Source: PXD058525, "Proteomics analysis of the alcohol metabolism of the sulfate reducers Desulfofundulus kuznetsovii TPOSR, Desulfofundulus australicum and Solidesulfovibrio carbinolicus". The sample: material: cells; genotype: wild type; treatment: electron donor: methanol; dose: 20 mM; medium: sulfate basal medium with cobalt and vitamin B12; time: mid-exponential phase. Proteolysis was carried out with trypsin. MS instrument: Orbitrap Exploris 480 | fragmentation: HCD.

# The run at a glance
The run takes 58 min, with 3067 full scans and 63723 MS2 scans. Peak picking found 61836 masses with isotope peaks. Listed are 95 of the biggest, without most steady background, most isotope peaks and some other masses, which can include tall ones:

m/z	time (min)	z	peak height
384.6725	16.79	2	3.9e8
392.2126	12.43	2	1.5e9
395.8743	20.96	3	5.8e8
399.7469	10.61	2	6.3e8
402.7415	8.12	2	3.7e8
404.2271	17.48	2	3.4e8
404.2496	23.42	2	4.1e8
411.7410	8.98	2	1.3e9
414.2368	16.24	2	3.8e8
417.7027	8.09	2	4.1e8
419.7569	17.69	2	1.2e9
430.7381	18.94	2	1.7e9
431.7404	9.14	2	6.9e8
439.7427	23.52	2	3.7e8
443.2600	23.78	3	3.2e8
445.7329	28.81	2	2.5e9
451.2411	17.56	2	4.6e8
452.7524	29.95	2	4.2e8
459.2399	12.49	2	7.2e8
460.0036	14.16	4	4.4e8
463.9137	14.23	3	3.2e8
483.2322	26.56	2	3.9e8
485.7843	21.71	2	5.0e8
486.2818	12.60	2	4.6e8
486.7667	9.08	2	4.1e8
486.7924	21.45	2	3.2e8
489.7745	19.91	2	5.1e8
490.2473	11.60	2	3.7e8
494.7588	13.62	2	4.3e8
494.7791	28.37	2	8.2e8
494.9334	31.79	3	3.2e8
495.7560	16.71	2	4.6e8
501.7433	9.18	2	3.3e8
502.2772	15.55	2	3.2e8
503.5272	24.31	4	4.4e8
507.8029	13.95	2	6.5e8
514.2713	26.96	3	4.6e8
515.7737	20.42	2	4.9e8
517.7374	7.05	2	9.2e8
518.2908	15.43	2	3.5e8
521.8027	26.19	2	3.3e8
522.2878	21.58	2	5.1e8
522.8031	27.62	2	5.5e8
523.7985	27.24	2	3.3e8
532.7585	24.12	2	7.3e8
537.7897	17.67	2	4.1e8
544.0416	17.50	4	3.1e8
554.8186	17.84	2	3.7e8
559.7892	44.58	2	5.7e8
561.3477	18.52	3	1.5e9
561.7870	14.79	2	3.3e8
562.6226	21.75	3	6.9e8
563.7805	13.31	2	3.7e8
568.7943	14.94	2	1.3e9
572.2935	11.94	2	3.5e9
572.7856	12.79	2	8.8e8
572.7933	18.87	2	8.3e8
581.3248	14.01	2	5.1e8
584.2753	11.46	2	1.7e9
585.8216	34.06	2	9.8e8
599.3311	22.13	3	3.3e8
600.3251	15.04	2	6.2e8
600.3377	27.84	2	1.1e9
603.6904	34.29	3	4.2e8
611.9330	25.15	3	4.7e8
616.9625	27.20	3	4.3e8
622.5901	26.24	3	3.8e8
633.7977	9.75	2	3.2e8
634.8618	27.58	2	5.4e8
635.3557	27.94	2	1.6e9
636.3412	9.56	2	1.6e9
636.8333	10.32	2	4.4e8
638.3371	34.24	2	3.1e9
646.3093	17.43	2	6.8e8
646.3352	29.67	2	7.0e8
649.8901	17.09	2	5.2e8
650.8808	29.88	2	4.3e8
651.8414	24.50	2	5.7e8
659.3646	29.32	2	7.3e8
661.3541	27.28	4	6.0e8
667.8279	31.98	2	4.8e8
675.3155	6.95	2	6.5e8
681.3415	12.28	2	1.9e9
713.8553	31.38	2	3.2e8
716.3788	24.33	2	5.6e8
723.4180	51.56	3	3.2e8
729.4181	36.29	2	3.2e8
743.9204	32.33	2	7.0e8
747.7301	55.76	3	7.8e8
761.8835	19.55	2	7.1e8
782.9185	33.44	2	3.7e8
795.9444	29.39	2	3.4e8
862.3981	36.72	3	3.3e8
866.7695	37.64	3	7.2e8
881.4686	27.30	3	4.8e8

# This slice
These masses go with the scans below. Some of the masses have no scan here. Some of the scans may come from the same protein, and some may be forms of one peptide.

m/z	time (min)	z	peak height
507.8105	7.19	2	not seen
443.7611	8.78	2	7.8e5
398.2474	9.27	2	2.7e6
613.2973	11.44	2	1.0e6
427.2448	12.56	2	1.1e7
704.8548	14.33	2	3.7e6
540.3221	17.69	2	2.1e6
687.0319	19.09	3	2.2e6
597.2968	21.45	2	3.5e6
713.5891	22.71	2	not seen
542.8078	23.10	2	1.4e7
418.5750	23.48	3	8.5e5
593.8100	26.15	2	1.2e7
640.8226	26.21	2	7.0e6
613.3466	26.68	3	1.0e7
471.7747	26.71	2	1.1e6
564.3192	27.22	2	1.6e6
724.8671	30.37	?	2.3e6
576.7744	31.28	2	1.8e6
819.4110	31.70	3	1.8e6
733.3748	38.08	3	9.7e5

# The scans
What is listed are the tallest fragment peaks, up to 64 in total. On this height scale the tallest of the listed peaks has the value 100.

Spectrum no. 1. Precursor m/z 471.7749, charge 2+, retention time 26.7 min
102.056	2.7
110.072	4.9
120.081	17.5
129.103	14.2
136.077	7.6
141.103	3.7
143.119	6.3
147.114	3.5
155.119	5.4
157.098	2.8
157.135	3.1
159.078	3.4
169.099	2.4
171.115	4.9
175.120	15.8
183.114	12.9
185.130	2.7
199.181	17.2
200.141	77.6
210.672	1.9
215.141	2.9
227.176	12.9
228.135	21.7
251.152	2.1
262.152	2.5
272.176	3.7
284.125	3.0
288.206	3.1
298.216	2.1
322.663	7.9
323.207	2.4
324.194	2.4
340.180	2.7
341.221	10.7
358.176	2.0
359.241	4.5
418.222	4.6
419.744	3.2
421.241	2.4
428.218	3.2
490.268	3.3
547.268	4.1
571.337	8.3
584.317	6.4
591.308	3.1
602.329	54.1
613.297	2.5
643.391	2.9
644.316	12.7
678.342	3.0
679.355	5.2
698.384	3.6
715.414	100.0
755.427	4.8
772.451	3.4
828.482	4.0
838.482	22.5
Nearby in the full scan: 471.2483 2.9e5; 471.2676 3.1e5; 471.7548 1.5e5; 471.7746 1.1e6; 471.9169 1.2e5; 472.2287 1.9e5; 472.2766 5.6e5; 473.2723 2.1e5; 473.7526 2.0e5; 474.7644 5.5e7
Interpretation: NLLENAIR
Estimated confidence: secure, 99%
Other contenders: nothing close
Source protein: histidine kinase (C3Y92_19095, A0A4P6HPK0, Solidesulfovibrio carbinolicus)
Fragment assignments: [(175.120, "y1"), (288.206, "y2"), (359.241, "y3"), (602.329, "y5"), (715.414, "y6"), (228.135, "b2"), (341.221, "b3"), (584.317, "y5-H2O"), (698.384, "y6-NH3"), (323.207, "b3-H2O"), (324.194, "b3-NH3"), (200.141, "a2"), (157.135, "internal AI-CO"), (185.130, "internal AI"), (199.181, "internal LL-CO"), (227.176, "internal LL"), (428.218, "internal LENA"), (102.056, "immonium E")]

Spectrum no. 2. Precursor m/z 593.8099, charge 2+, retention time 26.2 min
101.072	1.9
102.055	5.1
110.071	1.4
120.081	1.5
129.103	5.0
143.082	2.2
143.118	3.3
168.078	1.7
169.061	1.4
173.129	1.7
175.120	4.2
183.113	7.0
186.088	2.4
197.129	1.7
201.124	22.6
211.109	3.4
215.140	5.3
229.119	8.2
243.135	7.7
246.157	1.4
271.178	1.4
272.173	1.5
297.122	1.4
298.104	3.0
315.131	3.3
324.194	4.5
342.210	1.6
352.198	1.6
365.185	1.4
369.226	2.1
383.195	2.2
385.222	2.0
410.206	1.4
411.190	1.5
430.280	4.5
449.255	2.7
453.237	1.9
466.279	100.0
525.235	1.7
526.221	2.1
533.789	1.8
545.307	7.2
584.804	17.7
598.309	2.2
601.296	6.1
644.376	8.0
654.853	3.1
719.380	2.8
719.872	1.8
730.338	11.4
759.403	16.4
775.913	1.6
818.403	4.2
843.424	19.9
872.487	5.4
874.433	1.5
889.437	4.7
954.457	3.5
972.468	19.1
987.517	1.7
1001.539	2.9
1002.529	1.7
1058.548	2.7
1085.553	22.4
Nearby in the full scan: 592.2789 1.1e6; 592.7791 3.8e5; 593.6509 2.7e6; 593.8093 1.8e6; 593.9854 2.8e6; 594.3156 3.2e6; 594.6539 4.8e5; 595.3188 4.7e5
Interpretation: QGEIDVDALAR
Estimated confidence: secure, 99%
Other contenders: nothing close
Source protein: ABC transporter ATP-binding protein (C3Y92_11285, A0A4P6HKW6, Solidesulfovibrio carbinolicus)
Fragment assignments: [(175.120, "y1"), (246.157, "y2"), (430.280, "y4"), (545.307, "y5"), (644.376, "y6"), (759.403, "y7"), (872.487, "y8"), (1001.539, "y9"), (1058.548, "y10"), (186.088, "b2"), (315.131, "b3"), (168.078, "b2-H2O"), (169.061, "b2-NH3"), (297.122, "b3-H2O"), (298.104, "b3-NH3"), (410.206, "b4-H2O"), (411.190, "b4-NH3"), (525.235, "b5-H2O"), (526.221, "b5-NH3"), (101.072, "a1"), (584.804, "parent-H2O++"), (102.055, "immonium E")]

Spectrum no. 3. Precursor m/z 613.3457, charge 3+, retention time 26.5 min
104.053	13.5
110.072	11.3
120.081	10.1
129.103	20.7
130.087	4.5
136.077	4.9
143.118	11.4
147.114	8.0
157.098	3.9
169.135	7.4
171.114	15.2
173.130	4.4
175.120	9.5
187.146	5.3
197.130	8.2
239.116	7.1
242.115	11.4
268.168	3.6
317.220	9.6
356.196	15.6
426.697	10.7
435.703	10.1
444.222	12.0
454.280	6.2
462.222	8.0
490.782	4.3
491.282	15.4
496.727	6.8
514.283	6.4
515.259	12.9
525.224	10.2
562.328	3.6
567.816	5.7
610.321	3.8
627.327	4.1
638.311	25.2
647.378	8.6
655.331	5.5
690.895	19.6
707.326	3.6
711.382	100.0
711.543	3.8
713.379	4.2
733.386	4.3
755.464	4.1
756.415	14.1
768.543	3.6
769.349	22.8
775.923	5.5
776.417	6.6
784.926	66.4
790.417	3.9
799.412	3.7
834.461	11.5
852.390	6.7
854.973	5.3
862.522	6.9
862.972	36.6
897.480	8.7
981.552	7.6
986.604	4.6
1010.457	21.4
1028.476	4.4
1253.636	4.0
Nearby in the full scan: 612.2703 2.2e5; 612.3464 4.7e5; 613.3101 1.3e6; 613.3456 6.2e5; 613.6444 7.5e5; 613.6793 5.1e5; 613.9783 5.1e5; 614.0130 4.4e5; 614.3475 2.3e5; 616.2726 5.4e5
Interpretation: LGVGMSFQRPPTIHGLK
Estimated confidence: secure, 99%
Other contenders: nothing close
Source protein: ABC transporter ATP-binding protein (C3Y92_11285, A0A4P6HKW6, Solidesulfovibrio carbinolicus)
Fragment assignments: [(147.114, "y1"), (317.220, "y3"), (454.280, "y4"), (862.522, "y8"), (647.378, "y11++"), (690.895, "y12++"), (756.415, "y13++"), (784.926, "y14++"), (834.461, "y15++"), (862.972, "y16++"), (171.114, "b2"), (129.103, "y1-H2O"), (130.087, "y1-NH3"), (775.923, "y14-H2O++"), (776.417, "y14-NH3++"), (627.327, "b12-H2O++"), (143.118, "a2"), (104.053, "immonium M"), (110.072, "immonium H"), (120.081, "immonium F")]
Likely also present: HAGGMALMTASVPVAPGDR [z=3] - y1 175.120, y4 444.222, y5 515.259, b6 525.224, b7 638.311, y7 711.382, b8 769.349, y9 897.480, b11 1028.476

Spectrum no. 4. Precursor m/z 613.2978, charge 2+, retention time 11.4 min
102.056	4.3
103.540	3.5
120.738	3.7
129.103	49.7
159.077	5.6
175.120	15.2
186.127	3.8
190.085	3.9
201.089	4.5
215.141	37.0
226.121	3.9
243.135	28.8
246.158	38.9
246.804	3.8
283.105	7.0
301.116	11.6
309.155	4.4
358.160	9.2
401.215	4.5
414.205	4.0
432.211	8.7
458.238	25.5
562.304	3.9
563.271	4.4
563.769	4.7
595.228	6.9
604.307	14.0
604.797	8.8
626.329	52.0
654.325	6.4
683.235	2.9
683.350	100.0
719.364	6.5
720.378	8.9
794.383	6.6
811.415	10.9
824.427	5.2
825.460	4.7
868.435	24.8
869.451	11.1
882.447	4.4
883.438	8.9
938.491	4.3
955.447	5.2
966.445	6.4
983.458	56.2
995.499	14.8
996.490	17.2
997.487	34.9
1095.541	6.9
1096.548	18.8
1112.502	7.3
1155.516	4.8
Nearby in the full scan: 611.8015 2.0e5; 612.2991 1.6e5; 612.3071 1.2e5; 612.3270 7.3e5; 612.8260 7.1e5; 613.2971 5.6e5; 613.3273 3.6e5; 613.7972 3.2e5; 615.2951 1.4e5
Interpretation: LEDGQGPAPDAR
Estimated confidence: secure, 99%
Other contenders: nothing close
Source protein: histidine kinase (C3Y92_19095, A0A4P6HPK0, Solidesulfovibrio carbinolicus)
Fragment assignments: [(175.120, "y1"), (246.158, "y2"), (458.238, "y4"), (626.329, "y6"), (683.350, "y7"), (811.415, "y8"), (868.435, "y9"), (983.458, "y10"), (1112.502, "y11"), (243.135, "b2"), (358.160, "b3"), (794.383, "y8-NH3"), (215.141, "a2"), (226.121, "internal GPA"), (301.116, "internal DGQ"), (102.056, "immonium E")]

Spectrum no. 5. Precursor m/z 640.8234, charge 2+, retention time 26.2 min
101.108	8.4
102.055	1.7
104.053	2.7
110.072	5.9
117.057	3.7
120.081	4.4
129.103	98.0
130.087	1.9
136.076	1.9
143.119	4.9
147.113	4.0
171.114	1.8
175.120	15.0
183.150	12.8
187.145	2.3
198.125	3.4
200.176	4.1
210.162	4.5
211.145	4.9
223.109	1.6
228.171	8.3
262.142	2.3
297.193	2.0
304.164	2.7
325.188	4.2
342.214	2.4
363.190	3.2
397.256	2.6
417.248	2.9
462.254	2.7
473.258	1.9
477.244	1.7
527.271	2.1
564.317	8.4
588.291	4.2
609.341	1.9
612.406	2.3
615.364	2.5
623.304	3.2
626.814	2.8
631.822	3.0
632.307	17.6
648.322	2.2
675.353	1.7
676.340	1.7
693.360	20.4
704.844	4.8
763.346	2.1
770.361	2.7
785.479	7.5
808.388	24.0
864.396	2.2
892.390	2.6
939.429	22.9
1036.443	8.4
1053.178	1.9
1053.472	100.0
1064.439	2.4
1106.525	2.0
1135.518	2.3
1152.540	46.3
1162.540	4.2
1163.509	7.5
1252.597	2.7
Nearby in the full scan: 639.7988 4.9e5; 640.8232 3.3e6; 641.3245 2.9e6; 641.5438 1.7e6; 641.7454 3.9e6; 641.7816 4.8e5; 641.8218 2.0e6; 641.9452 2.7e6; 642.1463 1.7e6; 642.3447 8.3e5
Interpretation: KVNMDEFLER
Estimated confidence: secure, 99%
Other contenders: nothing close
Source protein: ABC transporter ATP-binding protein (C3Y92_11285, A0A4P6HKW6, Solidesulfovibrio carbinolicus)
Fragment assignments: [(175.120, "y1"), (304.164, "y2"), (417.248, "y3"), (564.317, "y4"), (693.360, "y5"), (808.388, "y6"), (939.429, "y7"), (1053.472, "y8"), (1152.540, "y9"), (228.171, "b2"), (342.214, "b3"), (473.258, "b4"), (864.396, "b7"), (1106.525, "b9"), (675.353, "y5-H2O"), (676.340, "y5-NH3"), (1036.443, "y8-NH3"), (1135.518, "y9-NH3"), (210.162, "b2-H2O"), (211.145, "b2-NH3"), (325.188, "b3-NH3"), (101.108, "a1"), (200.176, "a2"), (631.822, "parent-H2O++"), (632.307, "parent-NH3++"), (102.055, "immonium E"), (104.053, "immonium M"), (120.081, "immonium F")]

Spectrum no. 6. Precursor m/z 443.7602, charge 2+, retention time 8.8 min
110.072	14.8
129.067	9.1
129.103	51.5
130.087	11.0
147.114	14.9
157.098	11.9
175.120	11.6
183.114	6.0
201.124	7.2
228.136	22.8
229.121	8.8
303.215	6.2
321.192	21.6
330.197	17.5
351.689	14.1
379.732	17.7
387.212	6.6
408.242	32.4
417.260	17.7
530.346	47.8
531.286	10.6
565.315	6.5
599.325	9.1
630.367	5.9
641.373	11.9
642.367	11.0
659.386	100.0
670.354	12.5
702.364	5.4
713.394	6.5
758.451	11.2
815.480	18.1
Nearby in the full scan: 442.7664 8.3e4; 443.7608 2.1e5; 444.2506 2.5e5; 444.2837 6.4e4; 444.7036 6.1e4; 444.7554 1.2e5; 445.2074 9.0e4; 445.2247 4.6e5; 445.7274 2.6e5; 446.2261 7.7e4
Interpretation: AGVEINRK
Estimated confidence: secure, 99%
Other contenders: nothing close
Source protein: Large ribosomal subunit protein bL20 (rplT, A0A1M5BYR7, Desulfofundulus australicus)
Fragment assignments: [(147.114, "y1"), (303.215, "y2"), (417.260, "y3"), (530.346, "y4"), (659.386, "y5"), (330.197, "y5++"), (758.451, "y6"), (379.732, "y6++"), (815.480, "y7"), (408.242, "y7++"), (129.067, "b2"), (228.136, "b3"), (129.103, "y1-H2O"), (130.087, "y1-NH3"), (641.373, "y5-H2O"), (642.367, "y5-NH3"), (321.192, "y5-H2O++"), (157.098, "internal GV"), (201.124, "internal VE-CO"), (229.121, "internal VE")]

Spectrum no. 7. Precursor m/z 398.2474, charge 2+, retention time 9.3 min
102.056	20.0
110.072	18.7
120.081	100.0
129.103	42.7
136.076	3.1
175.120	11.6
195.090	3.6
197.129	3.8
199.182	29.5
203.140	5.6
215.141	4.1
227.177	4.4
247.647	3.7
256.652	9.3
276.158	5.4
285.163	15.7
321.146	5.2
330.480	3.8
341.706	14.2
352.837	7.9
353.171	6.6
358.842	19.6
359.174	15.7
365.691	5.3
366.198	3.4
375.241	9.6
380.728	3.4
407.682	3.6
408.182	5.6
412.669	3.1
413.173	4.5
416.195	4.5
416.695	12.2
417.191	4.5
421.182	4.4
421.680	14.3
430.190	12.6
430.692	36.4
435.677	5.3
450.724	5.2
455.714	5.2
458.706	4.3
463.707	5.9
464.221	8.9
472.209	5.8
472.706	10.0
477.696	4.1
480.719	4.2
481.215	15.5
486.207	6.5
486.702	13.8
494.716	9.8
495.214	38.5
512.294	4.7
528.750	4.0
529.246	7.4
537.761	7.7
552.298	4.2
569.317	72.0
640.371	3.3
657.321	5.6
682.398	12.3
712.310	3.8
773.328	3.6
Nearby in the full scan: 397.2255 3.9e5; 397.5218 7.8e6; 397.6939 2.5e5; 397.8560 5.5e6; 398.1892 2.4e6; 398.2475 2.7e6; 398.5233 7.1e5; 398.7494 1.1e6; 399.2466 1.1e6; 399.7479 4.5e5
Interpretation: LIGHTVR
Estimated confidence: secure, 98%
Other contenders: nothing close
Source protein: ABC transporter ATP-binding protein (C3Y92_11285, A0A4P6HKW6, Solidesulfovibrio carbinolicus)
Fragment assignments: [(175.120, "y1"), (375.241, "y3"), (512.294, "y4"), (256.652, "y4++"), (569.317, "y5"), (285.163, "y5++"), (682.398, "y6"), (341.706, "y6++"), (227.177, "b2"), (247.647, "y4-H2O++"), (552.298, "y5-NH3"), (276.158, "y5-H2O++"), (199.182, "a2"), (110.072, "immonium H")]

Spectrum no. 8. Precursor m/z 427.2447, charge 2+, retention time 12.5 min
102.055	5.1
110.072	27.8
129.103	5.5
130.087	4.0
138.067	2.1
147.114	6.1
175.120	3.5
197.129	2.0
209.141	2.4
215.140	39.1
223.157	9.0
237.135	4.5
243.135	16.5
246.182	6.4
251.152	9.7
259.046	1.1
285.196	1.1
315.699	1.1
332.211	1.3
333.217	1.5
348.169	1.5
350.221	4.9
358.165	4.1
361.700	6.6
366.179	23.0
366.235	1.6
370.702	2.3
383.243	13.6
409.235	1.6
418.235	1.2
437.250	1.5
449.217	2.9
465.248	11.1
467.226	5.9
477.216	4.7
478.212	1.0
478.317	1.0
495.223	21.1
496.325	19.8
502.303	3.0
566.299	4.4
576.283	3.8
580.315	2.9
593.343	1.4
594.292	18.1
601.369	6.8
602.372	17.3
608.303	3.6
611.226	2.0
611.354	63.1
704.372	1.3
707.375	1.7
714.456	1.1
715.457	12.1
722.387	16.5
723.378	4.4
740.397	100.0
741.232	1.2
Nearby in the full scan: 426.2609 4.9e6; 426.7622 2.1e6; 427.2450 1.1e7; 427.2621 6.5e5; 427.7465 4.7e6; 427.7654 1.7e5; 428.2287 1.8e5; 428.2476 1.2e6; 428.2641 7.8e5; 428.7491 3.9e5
Interpretation: IEDLHVK
Estimated confidence: secure, 99%
Other contenders: nothing close
Source protein: ABC transporter ATP-binding protein (C3Y92_11285, A0A4P6HKW6, Solidesulfovibrio carbinolicus)
Fragment assignments: [(147.114, "y1"), (246.182, "y2"), (383.243, "y3"), (496.325, "y4"), (611.354, "y5"), (740.397, "y6"), (370.702, "y6++"), (243.135, "b2"), (358.165, "b3"), (608.303, "b5"), (707.375, "b6"), (129.103, "y1-H2O"), (130.087, "y1-NH3"), (478.317, "y4-H2O"), (593.343, "y5-H2O"), (722.387, "y6-H2O"), (723.378, "y6-NH3"), (361.700, "y6-H2O++"), (215.140, "a2"), (580.315, "a5"), (418.235, "parent-H2O++"), (209.141, "internal HV-CO"), (237.135, "internal HV"), (366.179, "internal DLH"), (465.248, "internal DLHV"), (495.223, "internal EDLH"), (102.055, "immonium E"), (110.072, "immonium H")]
Likely also present: HLVVVER [z=2] - y1 175.120, b2 251.152, b3 350.221, y4 502.303, y5 601.369, y6 714.456

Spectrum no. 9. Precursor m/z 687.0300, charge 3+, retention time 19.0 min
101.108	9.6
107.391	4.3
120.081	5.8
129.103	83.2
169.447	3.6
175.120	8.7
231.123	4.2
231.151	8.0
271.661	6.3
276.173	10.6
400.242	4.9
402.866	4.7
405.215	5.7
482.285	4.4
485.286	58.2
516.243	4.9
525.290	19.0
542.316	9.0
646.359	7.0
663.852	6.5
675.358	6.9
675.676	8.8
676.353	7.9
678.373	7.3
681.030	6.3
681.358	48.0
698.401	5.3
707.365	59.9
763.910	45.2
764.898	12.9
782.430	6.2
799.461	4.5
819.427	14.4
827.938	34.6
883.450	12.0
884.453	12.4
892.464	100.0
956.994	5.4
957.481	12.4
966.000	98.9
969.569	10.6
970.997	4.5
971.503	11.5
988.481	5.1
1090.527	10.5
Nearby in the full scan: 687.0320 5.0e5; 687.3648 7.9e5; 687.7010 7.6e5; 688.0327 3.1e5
Interpretation: KFEQLSNQDGLTGVPNRR
Estimated confidence: secure, 99%
Other contenders: nothing close
Source protein: diguanylate cyclase (C3Y92_02760, A0A4P6HGX3, Solidesulfovibrio carbinolicus)
Fragment assignments: [(175.120, "y1"), (542.316, "y4"), (271.661, "y4++"), (698.401, "y6"), (799.461, "y7"), (969.569, "y9"), (485.286, "y9++"), (663.852, "y12++"), (707.365, "y13++"), (763.910, "y14++"), (827.938, "y15++"), (892.464, "y16++"), (966.000, "y17++"), (276.173, "b2"), (405.215, "b3"), (646.359, "b5"), (1090.527, "b9"), (525.290, "y4-NH3"), (782.430, "y7-NH3"), (819.427, "y15-NH3++"), (883.450, "y16-H2O++"), (956.994, "y17-H2O++"), (516.243, "b4-NH3"), (957.481, "b8-H2O"), (101.108, "a1"), (681.030, "parent-H2O+++"), (681.358, "parent-NH3+++"), (120.081, "immonium F")]

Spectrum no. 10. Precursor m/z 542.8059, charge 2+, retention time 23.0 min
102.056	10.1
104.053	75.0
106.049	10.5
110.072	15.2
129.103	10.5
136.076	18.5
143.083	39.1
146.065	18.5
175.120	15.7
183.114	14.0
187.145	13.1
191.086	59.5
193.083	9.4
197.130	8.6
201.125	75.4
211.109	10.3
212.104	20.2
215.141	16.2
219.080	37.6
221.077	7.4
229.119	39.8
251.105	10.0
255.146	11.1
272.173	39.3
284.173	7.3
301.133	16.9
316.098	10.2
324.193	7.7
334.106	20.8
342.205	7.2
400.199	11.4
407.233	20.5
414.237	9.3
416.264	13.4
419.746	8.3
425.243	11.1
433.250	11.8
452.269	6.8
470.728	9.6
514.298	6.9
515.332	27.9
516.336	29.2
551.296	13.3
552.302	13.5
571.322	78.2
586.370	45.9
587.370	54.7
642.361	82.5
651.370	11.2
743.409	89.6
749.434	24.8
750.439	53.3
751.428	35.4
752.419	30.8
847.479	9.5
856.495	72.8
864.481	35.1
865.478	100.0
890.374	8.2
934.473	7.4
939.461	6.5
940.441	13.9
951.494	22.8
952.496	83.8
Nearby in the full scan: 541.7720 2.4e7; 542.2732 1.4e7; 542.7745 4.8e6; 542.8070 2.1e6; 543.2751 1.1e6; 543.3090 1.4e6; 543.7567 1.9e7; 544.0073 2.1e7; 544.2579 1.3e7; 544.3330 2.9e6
Interpretation: EVLTAGLEPR
Estimated confidence: secure, 99%
Other contenders: nothing close
Source protein: ABC transporter ATP-binding protein (C3Y92_11285, A0A4P6HKW6, Solidesulfovibrio carbinolicus)
Fragment assignments: [(175.120, "y1"), (272.173, "y2"), (514.298, "y4"), (571.322, "y5"), (642.361, "y6"), (743.409, "y7"), (856.495, "y8"), (229.119, "b2"), (342.205, "b3"), (255.146, "y2-NH3"), (419.746, "y8-H2O++"), (211.109, "b2-H2O"), (324.193, "b3-H2O"), (425.243, "b4-H2O"), (102.056, "a1"), (201.125, "a2")]
Likely also present: MSDYAVQLR [z=2] - b2 219.080, b3 334.106, y3 416.264, y4 515.332, y5 586.370, y6 749.434, y8 951.494

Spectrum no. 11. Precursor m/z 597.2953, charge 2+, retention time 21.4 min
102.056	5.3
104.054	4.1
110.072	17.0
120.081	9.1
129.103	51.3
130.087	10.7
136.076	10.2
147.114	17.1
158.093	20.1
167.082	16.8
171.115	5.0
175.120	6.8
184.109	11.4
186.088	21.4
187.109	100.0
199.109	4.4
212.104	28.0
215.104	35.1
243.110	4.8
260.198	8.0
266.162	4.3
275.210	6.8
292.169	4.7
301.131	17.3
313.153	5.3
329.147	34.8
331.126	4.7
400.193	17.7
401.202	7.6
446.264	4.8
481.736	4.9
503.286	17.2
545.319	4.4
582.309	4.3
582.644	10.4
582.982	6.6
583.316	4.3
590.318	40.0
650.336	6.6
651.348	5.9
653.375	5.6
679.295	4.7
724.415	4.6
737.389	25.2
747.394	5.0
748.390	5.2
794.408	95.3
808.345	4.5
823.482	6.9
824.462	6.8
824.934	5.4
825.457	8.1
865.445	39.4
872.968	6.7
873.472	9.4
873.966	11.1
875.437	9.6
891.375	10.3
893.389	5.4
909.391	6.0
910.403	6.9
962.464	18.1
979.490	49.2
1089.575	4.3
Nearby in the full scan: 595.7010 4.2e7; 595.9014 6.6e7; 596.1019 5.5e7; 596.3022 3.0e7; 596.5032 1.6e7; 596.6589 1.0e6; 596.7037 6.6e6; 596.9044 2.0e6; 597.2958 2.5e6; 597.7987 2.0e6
Interpretation: DVNAGFSGGEIK
Estimated confidence: secure, 99%
Other contenders: nothing close
Source protein: ABC transporter ATP-binding protein (C3Y92_11285, A0A4P6HKW6, Solidesulfovibrio carbinolicus)
Fragment assignments: [(147.114, "y1"), (260.198, "y2"), (446.264, "y4"), (503.286, "y5"), (590.318, "y6"), (737.389, "y7"), (794.408, "y8"), (865.445, "y9"), (979.490, "y10"), (215.104, "b2"), (329.147, "b3"), (129.103, "y1-H2O"), (130.087, "y1-NH3"), (962.464, "y10-NH3"), (481.736, "y10-NH3++"), (187.109, "a2"), (158.093, "internal NA-CO"), (186.088, "internal NA"), (243.110, "internal NAG"), (331.126, "internal SGGE"), (102.056, "immonium E"), (120.081, "immonium F")]

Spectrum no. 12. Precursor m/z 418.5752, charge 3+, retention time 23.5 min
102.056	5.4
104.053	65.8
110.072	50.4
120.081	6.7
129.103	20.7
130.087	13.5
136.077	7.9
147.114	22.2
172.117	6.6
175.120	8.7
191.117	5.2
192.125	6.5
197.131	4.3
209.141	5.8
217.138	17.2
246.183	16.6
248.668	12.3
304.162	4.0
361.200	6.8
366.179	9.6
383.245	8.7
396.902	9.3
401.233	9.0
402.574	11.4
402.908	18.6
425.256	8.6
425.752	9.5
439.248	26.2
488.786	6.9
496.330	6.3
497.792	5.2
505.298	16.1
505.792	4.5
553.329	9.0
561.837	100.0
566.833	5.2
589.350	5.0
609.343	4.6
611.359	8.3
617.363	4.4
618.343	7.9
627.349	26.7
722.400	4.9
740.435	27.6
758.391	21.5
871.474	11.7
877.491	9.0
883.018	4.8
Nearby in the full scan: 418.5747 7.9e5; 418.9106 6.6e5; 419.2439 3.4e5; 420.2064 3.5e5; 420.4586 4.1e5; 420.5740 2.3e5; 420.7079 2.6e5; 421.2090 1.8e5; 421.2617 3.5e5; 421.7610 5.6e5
Compared with scan 8, this peptide measures about 400.23 Da heavier. Shared peaks include that scan's y1, y2, y3, y4 and y5. Shifted by that mass: that scan's b3 to 758.391 (b6 here).
Interpretation: MLRIEDLHVK
Estimated confidence: secure, 99%
Other contenders: nothing close
Source protein: ABC transporter ATP-binding protein (C3Y92_11285, A0A4P6HKW6, Solidesulfovibrio carbinolicus)
Fragment assignments: [(147.114, "y1"), (246.183, "y2"), (383.245, "y3"), (192.125, "y3++"), (496.330, "y4"), (248.668, "y4++"), (611.359, "y5"), (505.298, "y8++"), (561.837, "y9++"), (401.233, "b3"), (758.391, "b6"), (871.474, "b7"), (129.103, "y1-H2O"), (130.087, "y1-NH3"), (722.400, "y6-H2O"), (553.329, "y9-NH3++"), (217.138, "a2"), (366.179, "internal DLH"), (102.056, "immonium E"), (104.053, "immonium M"), (110.072, "immonium H")]

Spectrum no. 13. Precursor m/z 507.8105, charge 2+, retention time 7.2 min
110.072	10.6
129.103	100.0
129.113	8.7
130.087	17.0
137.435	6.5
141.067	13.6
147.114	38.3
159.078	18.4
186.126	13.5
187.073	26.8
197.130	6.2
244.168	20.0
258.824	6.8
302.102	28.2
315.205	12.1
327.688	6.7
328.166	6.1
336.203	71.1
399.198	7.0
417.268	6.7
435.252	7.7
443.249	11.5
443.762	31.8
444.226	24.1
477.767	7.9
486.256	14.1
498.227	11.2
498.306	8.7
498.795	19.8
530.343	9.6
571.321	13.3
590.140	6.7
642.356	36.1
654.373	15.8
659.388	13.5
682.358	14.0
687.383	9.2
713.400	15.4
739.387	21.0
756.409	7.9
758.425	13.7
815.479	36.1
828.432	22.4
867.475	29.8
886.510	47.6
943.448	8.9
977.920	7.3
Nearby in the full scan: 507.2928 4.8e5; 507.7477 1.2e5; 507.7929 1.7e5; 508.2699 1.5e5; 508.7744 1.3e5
Relative to scan 6, this peptide measures about 128.10 Da heavier. Shared peaks include that scan's y1, y4, y5 and y7.
Interpretation: KAGVEINRK
Estimated confidence: probable, 90%
Other contenders: nothing close
Source protein: Large ribosomal subunit protein bL20 (rplT, A0A1M5BYR7, Desulfofundulus australicus)
Fragment assignments: [(147.114, "y1"), (530.343, "y4"), (659.388, "y5"), (815.479, "y7"), (886.510, "y8"), (443.762, "y8++"), (129.103, "y1-H2O"), (130.087, "y1-NH3"), (642.356, "y5-NH3"), (435.252, "y8-NH3++"), (129.113, "immonium R")]
Likely also present: ADDAAQQAPK [z=2] - b2 187.073, y2 244.168, b3 302.102, y3 315.205, y5 571.321, y7 713.400, y8 828.432, y9 943.448

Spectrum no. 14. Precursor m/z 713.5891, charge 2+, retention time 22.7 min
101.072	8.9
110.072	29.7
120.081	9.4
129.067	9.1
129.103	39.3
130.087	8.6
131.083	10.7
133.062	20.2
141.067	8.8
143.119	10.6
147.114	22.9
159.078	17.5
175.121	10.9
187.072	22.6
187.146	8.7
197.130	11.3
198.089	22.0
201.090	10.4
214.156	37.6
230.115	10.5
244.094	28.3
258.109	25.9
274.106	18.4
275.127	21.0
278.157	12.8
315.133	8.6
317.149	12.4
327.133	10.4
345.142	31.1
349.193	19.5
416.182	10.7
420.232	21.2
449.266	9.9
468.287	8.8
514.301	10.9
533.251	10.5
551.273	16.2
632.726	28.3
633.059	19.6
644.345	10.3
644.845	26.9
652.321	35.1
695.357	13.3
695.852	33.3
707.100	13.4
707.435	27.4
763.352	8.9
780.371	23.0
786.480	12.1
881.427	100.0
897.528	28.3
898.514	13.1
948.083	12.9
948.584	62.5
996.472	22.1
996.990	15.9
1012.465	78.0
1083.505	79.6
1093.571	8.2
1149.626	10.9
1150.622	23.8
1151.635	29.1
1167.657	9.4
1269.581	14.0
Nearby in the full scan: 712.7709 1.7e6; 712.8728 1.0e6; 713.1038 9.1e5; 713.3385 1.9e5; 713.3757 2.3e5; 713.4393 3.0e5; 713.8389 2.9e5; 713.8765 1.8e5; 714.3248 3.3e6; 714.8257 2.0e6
Interpretation: no peptide assigned
A peptide near this m/z would explain some peaks: ASGEAMTQTMAAMK [z=2] - y1 147.114, b2 159.078, b4 345.142, y3 349.193, y7 780.371, y8 881.427, y9 1012.465, y10 1083.505

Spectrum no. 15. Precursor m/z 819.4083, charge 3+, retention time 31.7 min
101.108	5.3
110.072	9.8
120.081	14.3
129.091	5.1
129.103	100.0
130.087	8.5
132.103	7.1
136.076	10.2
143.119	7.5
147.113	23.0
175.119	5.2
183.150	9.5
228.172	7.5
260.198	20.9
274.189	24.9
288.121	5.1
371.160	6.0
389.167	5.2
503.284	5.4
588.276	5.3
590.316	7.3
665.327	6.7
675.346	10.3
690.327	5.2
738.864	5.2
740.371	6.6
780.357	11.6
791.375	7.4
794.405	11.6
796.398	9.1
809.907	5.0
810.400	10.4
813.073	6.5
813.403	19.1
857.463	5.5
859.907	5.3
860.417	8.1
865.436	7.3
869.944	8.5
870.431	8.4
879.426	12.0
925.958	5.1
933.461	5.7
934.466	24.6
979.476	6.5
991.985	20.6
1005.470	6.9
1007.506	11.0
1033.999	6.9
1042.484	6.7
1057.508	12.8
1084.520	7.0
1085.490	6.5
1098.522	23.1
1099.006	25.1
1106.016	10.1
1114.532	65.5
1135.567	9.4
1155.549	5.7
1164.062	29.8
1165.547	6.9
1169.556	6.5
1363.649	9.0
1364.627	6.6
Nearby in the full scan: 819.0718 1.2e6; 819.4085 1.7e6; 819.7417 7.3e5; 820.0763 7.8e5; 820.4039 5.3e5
Interpretation: KVNMDEFLERDVNAGFSGGEIK picked at isotope +1
Estimated confidence: secure, 99%
Other contenders: nothing close
Source protein: ABC transporter ATP-binding protein (C3Y92_11285, A0A4P6HKW6, Solidesulfovibrio carbinolicus)
Fragment assignments: [(147.113, "y1"), (260.198, "y2"), (503.284, "y5"), (590.316, "y6"), (794.405, "y8"), (865.436, "y9"), (979.476, "y10"), (675.346, "y13++"), (796.398, "y15++"), (869.944, "y16++"), (934.466, "y17++"), (991.985, "y18++"), (1057.508, "y19++"), (1114.532, "y20++"), (1164.062, "y21++"), (228.172, "b2"), (588.276, "b5"), (738.864, "b12++"), (859.907, "b15++"), (933.461, "b16++"), (1005.470, "b18++"), (1033.999, "b19++"), (1098.522, "b20++"), (129.103, "y1-H2O"), (130.087, "y1-NH3"), (925.958, "y17-NH3++"), (1106.016, "y20-NH3++"), (1155.549, "y21-NH3++"), (101.108, "a1"), (813.073, "parent-H2O+++"), (813.403, "parent-NH3+++"), (120.081, "immonium F")]

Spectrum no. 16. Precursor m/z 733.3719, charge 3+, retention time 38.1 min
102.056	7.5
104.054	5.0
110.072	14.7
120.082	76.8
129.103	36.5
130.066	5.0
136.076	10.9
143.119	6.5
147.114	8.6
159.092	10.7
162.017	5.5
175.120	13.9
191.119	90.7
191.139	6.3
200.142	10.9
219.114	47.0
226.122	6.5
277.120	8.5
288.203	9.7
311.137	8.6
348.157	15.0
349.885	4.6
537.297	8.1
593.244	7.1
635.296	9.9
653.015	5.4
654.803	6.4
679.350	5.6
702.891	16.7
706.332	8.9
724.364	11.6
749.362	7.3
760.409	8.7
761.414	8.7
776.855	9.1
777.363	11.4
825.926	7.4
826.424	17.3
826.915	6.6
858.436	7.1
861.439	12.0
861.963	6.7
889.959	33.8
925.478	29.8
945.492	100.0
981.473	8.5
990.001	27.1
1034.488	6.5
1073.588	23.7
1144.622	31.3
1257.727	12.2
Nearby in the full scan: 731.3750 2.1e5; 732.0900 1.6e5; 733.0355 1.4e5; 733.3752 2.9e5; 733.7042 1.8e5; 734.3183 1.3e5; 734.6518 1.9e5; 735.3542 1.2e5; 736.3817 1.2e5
Interpretation: AFEAGAMDFLAKPVNSMELR picked at isotope +1
Estimated confidence: secure, 99%
Other contenders: nothing close
Source protein: diguanylate cyclase (C3Y92_02760, A0A4P6HGX3, Solidesulfovibrio carbinolicus)
Fragment assignments: [(175.120, "y1"), (288.203, "y2"), (749.362, "y6"), (945.492, "y8"), (1073.588, "y9"), (537.297, "y9++"), (1144.622, "y10"), (1257.727, "y11"), (702.891, "y12++"), (760.409, "y13++"), (825.926, "y14++"), (861.439, "y15++"), (889.959, "y16++"), (925.478, "y17++"), (990.001, "y18++"), (219.114, "b2"), (348.157, "b3"), (981.473, "y18-NH3++"), (191.119, "a2"), (200.142, "internal AK"), (277.120, "internal FE"), (102.056, "immonium E"), (104.054, "immonium M"), (120.082, "immonium F"), (826.424, "y14++ isotope")]

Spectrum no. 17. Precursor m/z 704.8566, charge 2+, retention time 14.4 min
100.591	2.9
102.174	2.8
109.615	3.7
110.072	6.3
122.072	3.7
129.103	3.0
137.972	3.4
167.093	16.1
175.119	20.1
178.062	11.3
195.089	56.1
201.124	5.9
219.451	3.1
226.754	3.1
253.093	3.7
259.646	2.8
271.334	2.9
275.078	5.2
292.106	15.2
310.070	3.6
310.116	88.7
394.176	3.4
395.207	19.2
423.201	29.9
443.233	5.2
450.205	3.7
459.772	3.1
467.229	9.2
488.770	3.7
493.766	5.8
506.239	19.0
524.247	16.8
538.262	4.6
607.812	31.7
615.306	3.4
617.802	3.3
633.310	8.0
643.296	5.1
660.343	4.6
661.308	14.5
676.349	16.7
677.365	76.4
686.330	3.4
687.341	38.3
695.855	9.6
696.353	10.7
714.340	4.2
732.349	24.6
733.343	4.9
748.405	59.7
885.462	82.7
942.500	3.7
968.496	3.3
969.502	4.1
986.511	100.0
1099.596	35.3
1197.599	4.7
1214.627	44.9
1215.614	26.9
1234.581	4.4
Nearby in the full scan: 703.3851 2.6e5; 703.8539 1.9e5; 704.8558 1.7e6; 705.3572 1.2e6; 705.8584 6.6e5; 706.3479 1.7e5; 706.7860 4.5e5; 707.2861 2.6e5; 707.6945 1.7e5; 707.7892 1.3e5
Interpretation: GHDITHAPIYER
Estimated confidence: secure, 99%
Other contenders: nothing close
Source protein: ABC transporter ATP-binding protein (C3Y92_11285, A0A4P6HKW6, Solidesulfovibrio carbinolicus)
Fragment assignments: [(175.119, "y1"), (467.229, "y3"), (677.365, "y5"), (748.405, "y6"), (885.462, "y7"), (443.233, "y7++"), (986.511, "y8"), (493.766, "y8++"), (1099.596, "y9"), (1214.627, "y10"), (607.812, "y10++"), (676.349, "y11++"), (195.089, "b2"), (310.116, "b3"), (423.201, "b4"), (524.247, "b5"), (661.308, "b6"), (732.349, "b7"), (942.500, "b9"), (1234.581, "b11"), (617.802, "b11++"), (450.205, "y3-NH3"), (660.343, "y5-NH3"), (968.496, "y8-H2O"), (969.502, "y8-NH3"), (1197.599, "y10-NH3"), (292.106, "b3-H2O"), (506.239, "b5-H2O"), (643.296, "b6-H2O"), (714.340, "b7-H2O"), (167.093, "a2"), (395.207, "a4"), (633.310, "a6"), (695.855, "parent-H2O++"), (696.353, "parent-NH3++"), (253.093, "internal HD"), (110.072, "immonium H")]

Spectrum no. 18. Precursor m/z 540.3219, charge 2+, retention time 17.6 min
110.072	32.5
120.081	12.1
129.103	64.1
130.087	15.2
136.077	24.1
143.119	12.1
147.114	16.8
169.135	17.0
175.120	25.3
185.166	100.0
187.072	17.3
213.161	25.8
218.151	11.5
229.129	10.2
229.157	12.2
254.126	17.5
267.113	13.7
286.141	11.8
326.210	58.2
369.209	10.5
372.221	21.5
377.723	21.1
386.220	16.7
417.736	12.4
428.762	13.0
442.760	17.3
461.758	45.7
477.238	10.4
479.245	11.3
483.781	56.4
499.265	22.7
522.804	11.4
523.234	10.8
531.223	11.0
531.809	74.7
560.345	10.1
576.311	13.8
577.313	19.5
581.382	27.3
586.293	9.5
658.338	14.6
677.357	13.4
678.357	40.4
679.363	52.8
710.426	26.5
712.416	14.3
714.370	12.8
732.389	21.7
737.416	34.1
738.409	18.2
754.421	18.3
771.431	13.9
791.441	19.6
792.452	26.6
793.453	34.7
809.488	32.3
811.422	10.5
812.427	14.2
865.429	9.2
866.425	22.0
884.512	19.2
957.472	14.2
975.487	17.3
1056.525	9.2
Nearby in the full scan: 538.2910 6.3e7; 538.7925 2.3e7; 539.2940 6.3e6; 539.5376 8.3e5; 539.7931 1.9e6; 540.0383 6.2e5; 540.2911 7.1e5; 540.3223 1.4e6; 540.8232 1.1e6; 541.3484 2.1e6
Interpretation: NRVEVRPPL
Estimated confidence: secure, 99%
Other contenders: nothing close
Source protein: diguanylate cyclase (C3Y92_02760, A0A4P6HGX3, Solidesulfovibrio carbinolicus)
Fragment assignments: [(229.157, "y2"), (326.210, "y3"), (581.382, "y5"), (710.426, "y6"), (809.488, "y7"), (499.265, "b4"), (377.723, "b6++"), (254.126, "b2-NH3"), (737.416, "b6-NH3"), (369.209, "b6-NH3++"), (417.736, "b7-NH3++"), (531.809, "parent-NH3++")]

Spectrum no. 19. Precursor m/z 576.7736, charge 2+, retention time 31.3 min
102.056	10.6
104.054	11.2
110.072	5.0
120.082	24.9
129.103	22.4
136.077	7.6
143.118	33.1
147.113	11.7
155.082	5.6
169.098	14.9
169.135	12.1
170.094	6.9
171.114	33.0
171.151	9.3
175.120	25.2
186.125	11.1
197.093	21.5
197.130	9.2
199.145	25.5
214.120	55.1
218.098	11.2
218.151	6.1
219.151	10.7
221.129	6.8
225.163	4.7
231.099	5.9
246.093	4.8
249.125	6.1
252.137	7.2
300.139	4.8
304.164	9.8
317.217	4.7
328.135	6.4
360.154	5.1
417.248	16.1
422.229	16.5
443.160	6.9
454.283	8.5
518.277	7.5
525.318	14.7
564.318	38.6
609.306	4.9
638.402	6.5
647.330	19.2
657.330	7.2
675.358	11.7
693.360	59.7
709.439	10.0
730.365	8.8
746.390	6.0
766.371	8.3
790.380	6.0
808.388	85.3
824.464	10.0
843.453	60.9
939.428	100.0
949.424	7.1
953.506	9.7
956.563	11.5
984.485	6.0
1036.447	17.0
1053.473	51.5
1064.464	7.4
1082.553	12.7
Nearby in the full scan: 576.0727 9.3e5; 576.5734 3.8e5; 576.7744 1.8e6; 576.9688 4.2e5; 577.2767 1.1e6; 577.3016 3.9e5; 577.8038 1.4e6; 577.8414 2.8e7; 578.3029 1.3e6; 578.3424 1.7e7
Against scan 5, this peptide measures about 128.10 Da lighter. Recurring here: scan 5's y1, y2, y3, y4, y5, y6, y7 and y8. Shifted by that mass: scan 5's b3 to 214.120 (b2 here).
Interpretation: VNMDEFLER
Estimated confidence: secure, 99%
Other contenders: nothing close
Source protein: ABC transporter ATP-binding protein (C3Y92_11285, A0A4P6HKW6, Solidesulfovibrio carbinolicus)
Fragment assignments: [(175.120, "y1"), (304.164, "y2"), (417.248, "y3"), (564.318, "y4"), (693.360, "y5"), (808.388, "y6"), (939.428, "y7"), (1053.473, "y8"), (214.120, "b2"), (790.380, "y6-H2O"), (1036.447, "y8-NH3"), (197.093, "b2-NH3"), (328.135, "b3-NH3"), (443.160, "b4-NH3"), (186.125, "a2"), (218.098, "internal NM-CO"), (246.093, "internal NM"), (102.056, "immonium E"), (104.054, "immonium M"), (120.082, "immonium F")]
Likely also present: VAVFTEEEDALAHVAK [z=3] - y1 147.113, b2 171.114, y2 218.151, y3 317.217, y4 454.283, y5 525.318, y6 638.402, y7 709.439, y8 824.464, y9 953.506, y10 1082.553

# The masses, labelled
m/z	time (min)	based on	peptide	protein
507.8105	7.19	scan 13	KAGVEINRK	rplT
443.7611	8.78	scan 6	AGVEINRK	rplT
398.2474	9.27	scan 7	LIGHTVR	ABC transporter ATP-binding protein (A0A4P6HKW6)
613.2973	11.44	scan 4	LEDGQGPAPDAR	histidine kinase (A0A4P6HPK0)
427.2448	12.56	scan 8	IEDLHVK	ABC transporter ATP-binding protein (A0A4P6HKW6)
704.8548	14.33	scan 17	GHDITHAPIYER	ABC transporter ATP-binding protein (A0A4P6HKW6)
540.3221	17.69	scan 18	NRVEVRPPL	diguanylate cyclase (A0A4P6HGX3)
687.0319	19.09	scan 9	KFEQLSNQDGLTGVPNRR	diguanylate cyclase (A0A4P6HGX3)
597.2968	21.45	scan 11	DVNAGFSGGEIK	ABC transporter ATP-binding protein (A0A4P6HKW6)
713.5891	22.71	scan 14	no label	-
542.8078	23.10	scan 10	EVLTAGLEPR	ABC transporter ATP-binding protein (A0A4P6HKW6)
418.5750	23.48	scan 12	MLRIEDLHVK	ABC transporter ATP-binding protein (A0A4P6HKW6)
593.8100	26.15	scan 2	QGEIDVDALAR	ABC transporter ATP-binding protein (A0A4P6HKW6)
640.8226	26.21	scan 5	KVNMDEFLER	ABC transporter ATP-binding protein (A0A4P6HKW6)
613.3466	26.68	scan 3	LGVGMSFQRPPTIHGLK	ABC transporter ATP-binding protein (A0A4P6HKW6)
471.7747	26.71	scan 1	NLLENAIR	histidine kinase (A0A4P6HPK0)
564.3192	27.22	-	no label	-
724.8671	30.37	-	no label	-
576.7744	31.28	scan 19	VNMDEFLER	ABC transporter ATP-binding protein (A0A4P6HKW6)
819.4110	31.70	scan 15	KVNMDEFLERDVNAGFSGGEIK picked at isotope +1	ABC transporter ATP-binding protein (A0A4P6HKW6)
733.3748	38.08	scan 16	AFEAGAMDFLAKPVNSMELR picked at isotope +1	diguanylate cyclase (A0A4P6HGX3)

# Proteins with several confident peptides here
- Scans 1 and 4: 2 peptides of histidine kinase (C3Y92_19095, A0A4P6HPK0, Solidesulfovibrio carbinolicus). These scans cover residues 303-314 and 363-370 of its 488 residues.
- Scans 2, 3, 5, 7, 8, 10, 11, 12, 15, 17 and 19: 11 peptides of ABC transporter ATP-binding protein (C3Y92_11285, A0A4P6HKW6, Solidesulfovibrio carbinolicus). These scans cover residues 1-10, 64-75, 78-94, 105-137 and 168-184 of its 253 residues.
- Scans 6 and 13: 2 peptides of Large ribosomal subunit protein bL20 (rplT, A0A1M5BYR7, Desulfofundulus australicus). These scans cover residues 85-93 of its 119 residues.
- Scans 9, 16 and 18: 3 peptides of diguanylate cyclase (C3Y92_02760, A0A4P6HGX3, Solidesulfovibrio carbinolicus). These scans cover residues 100-119, 148-165 and 313-321 of its 321 residues.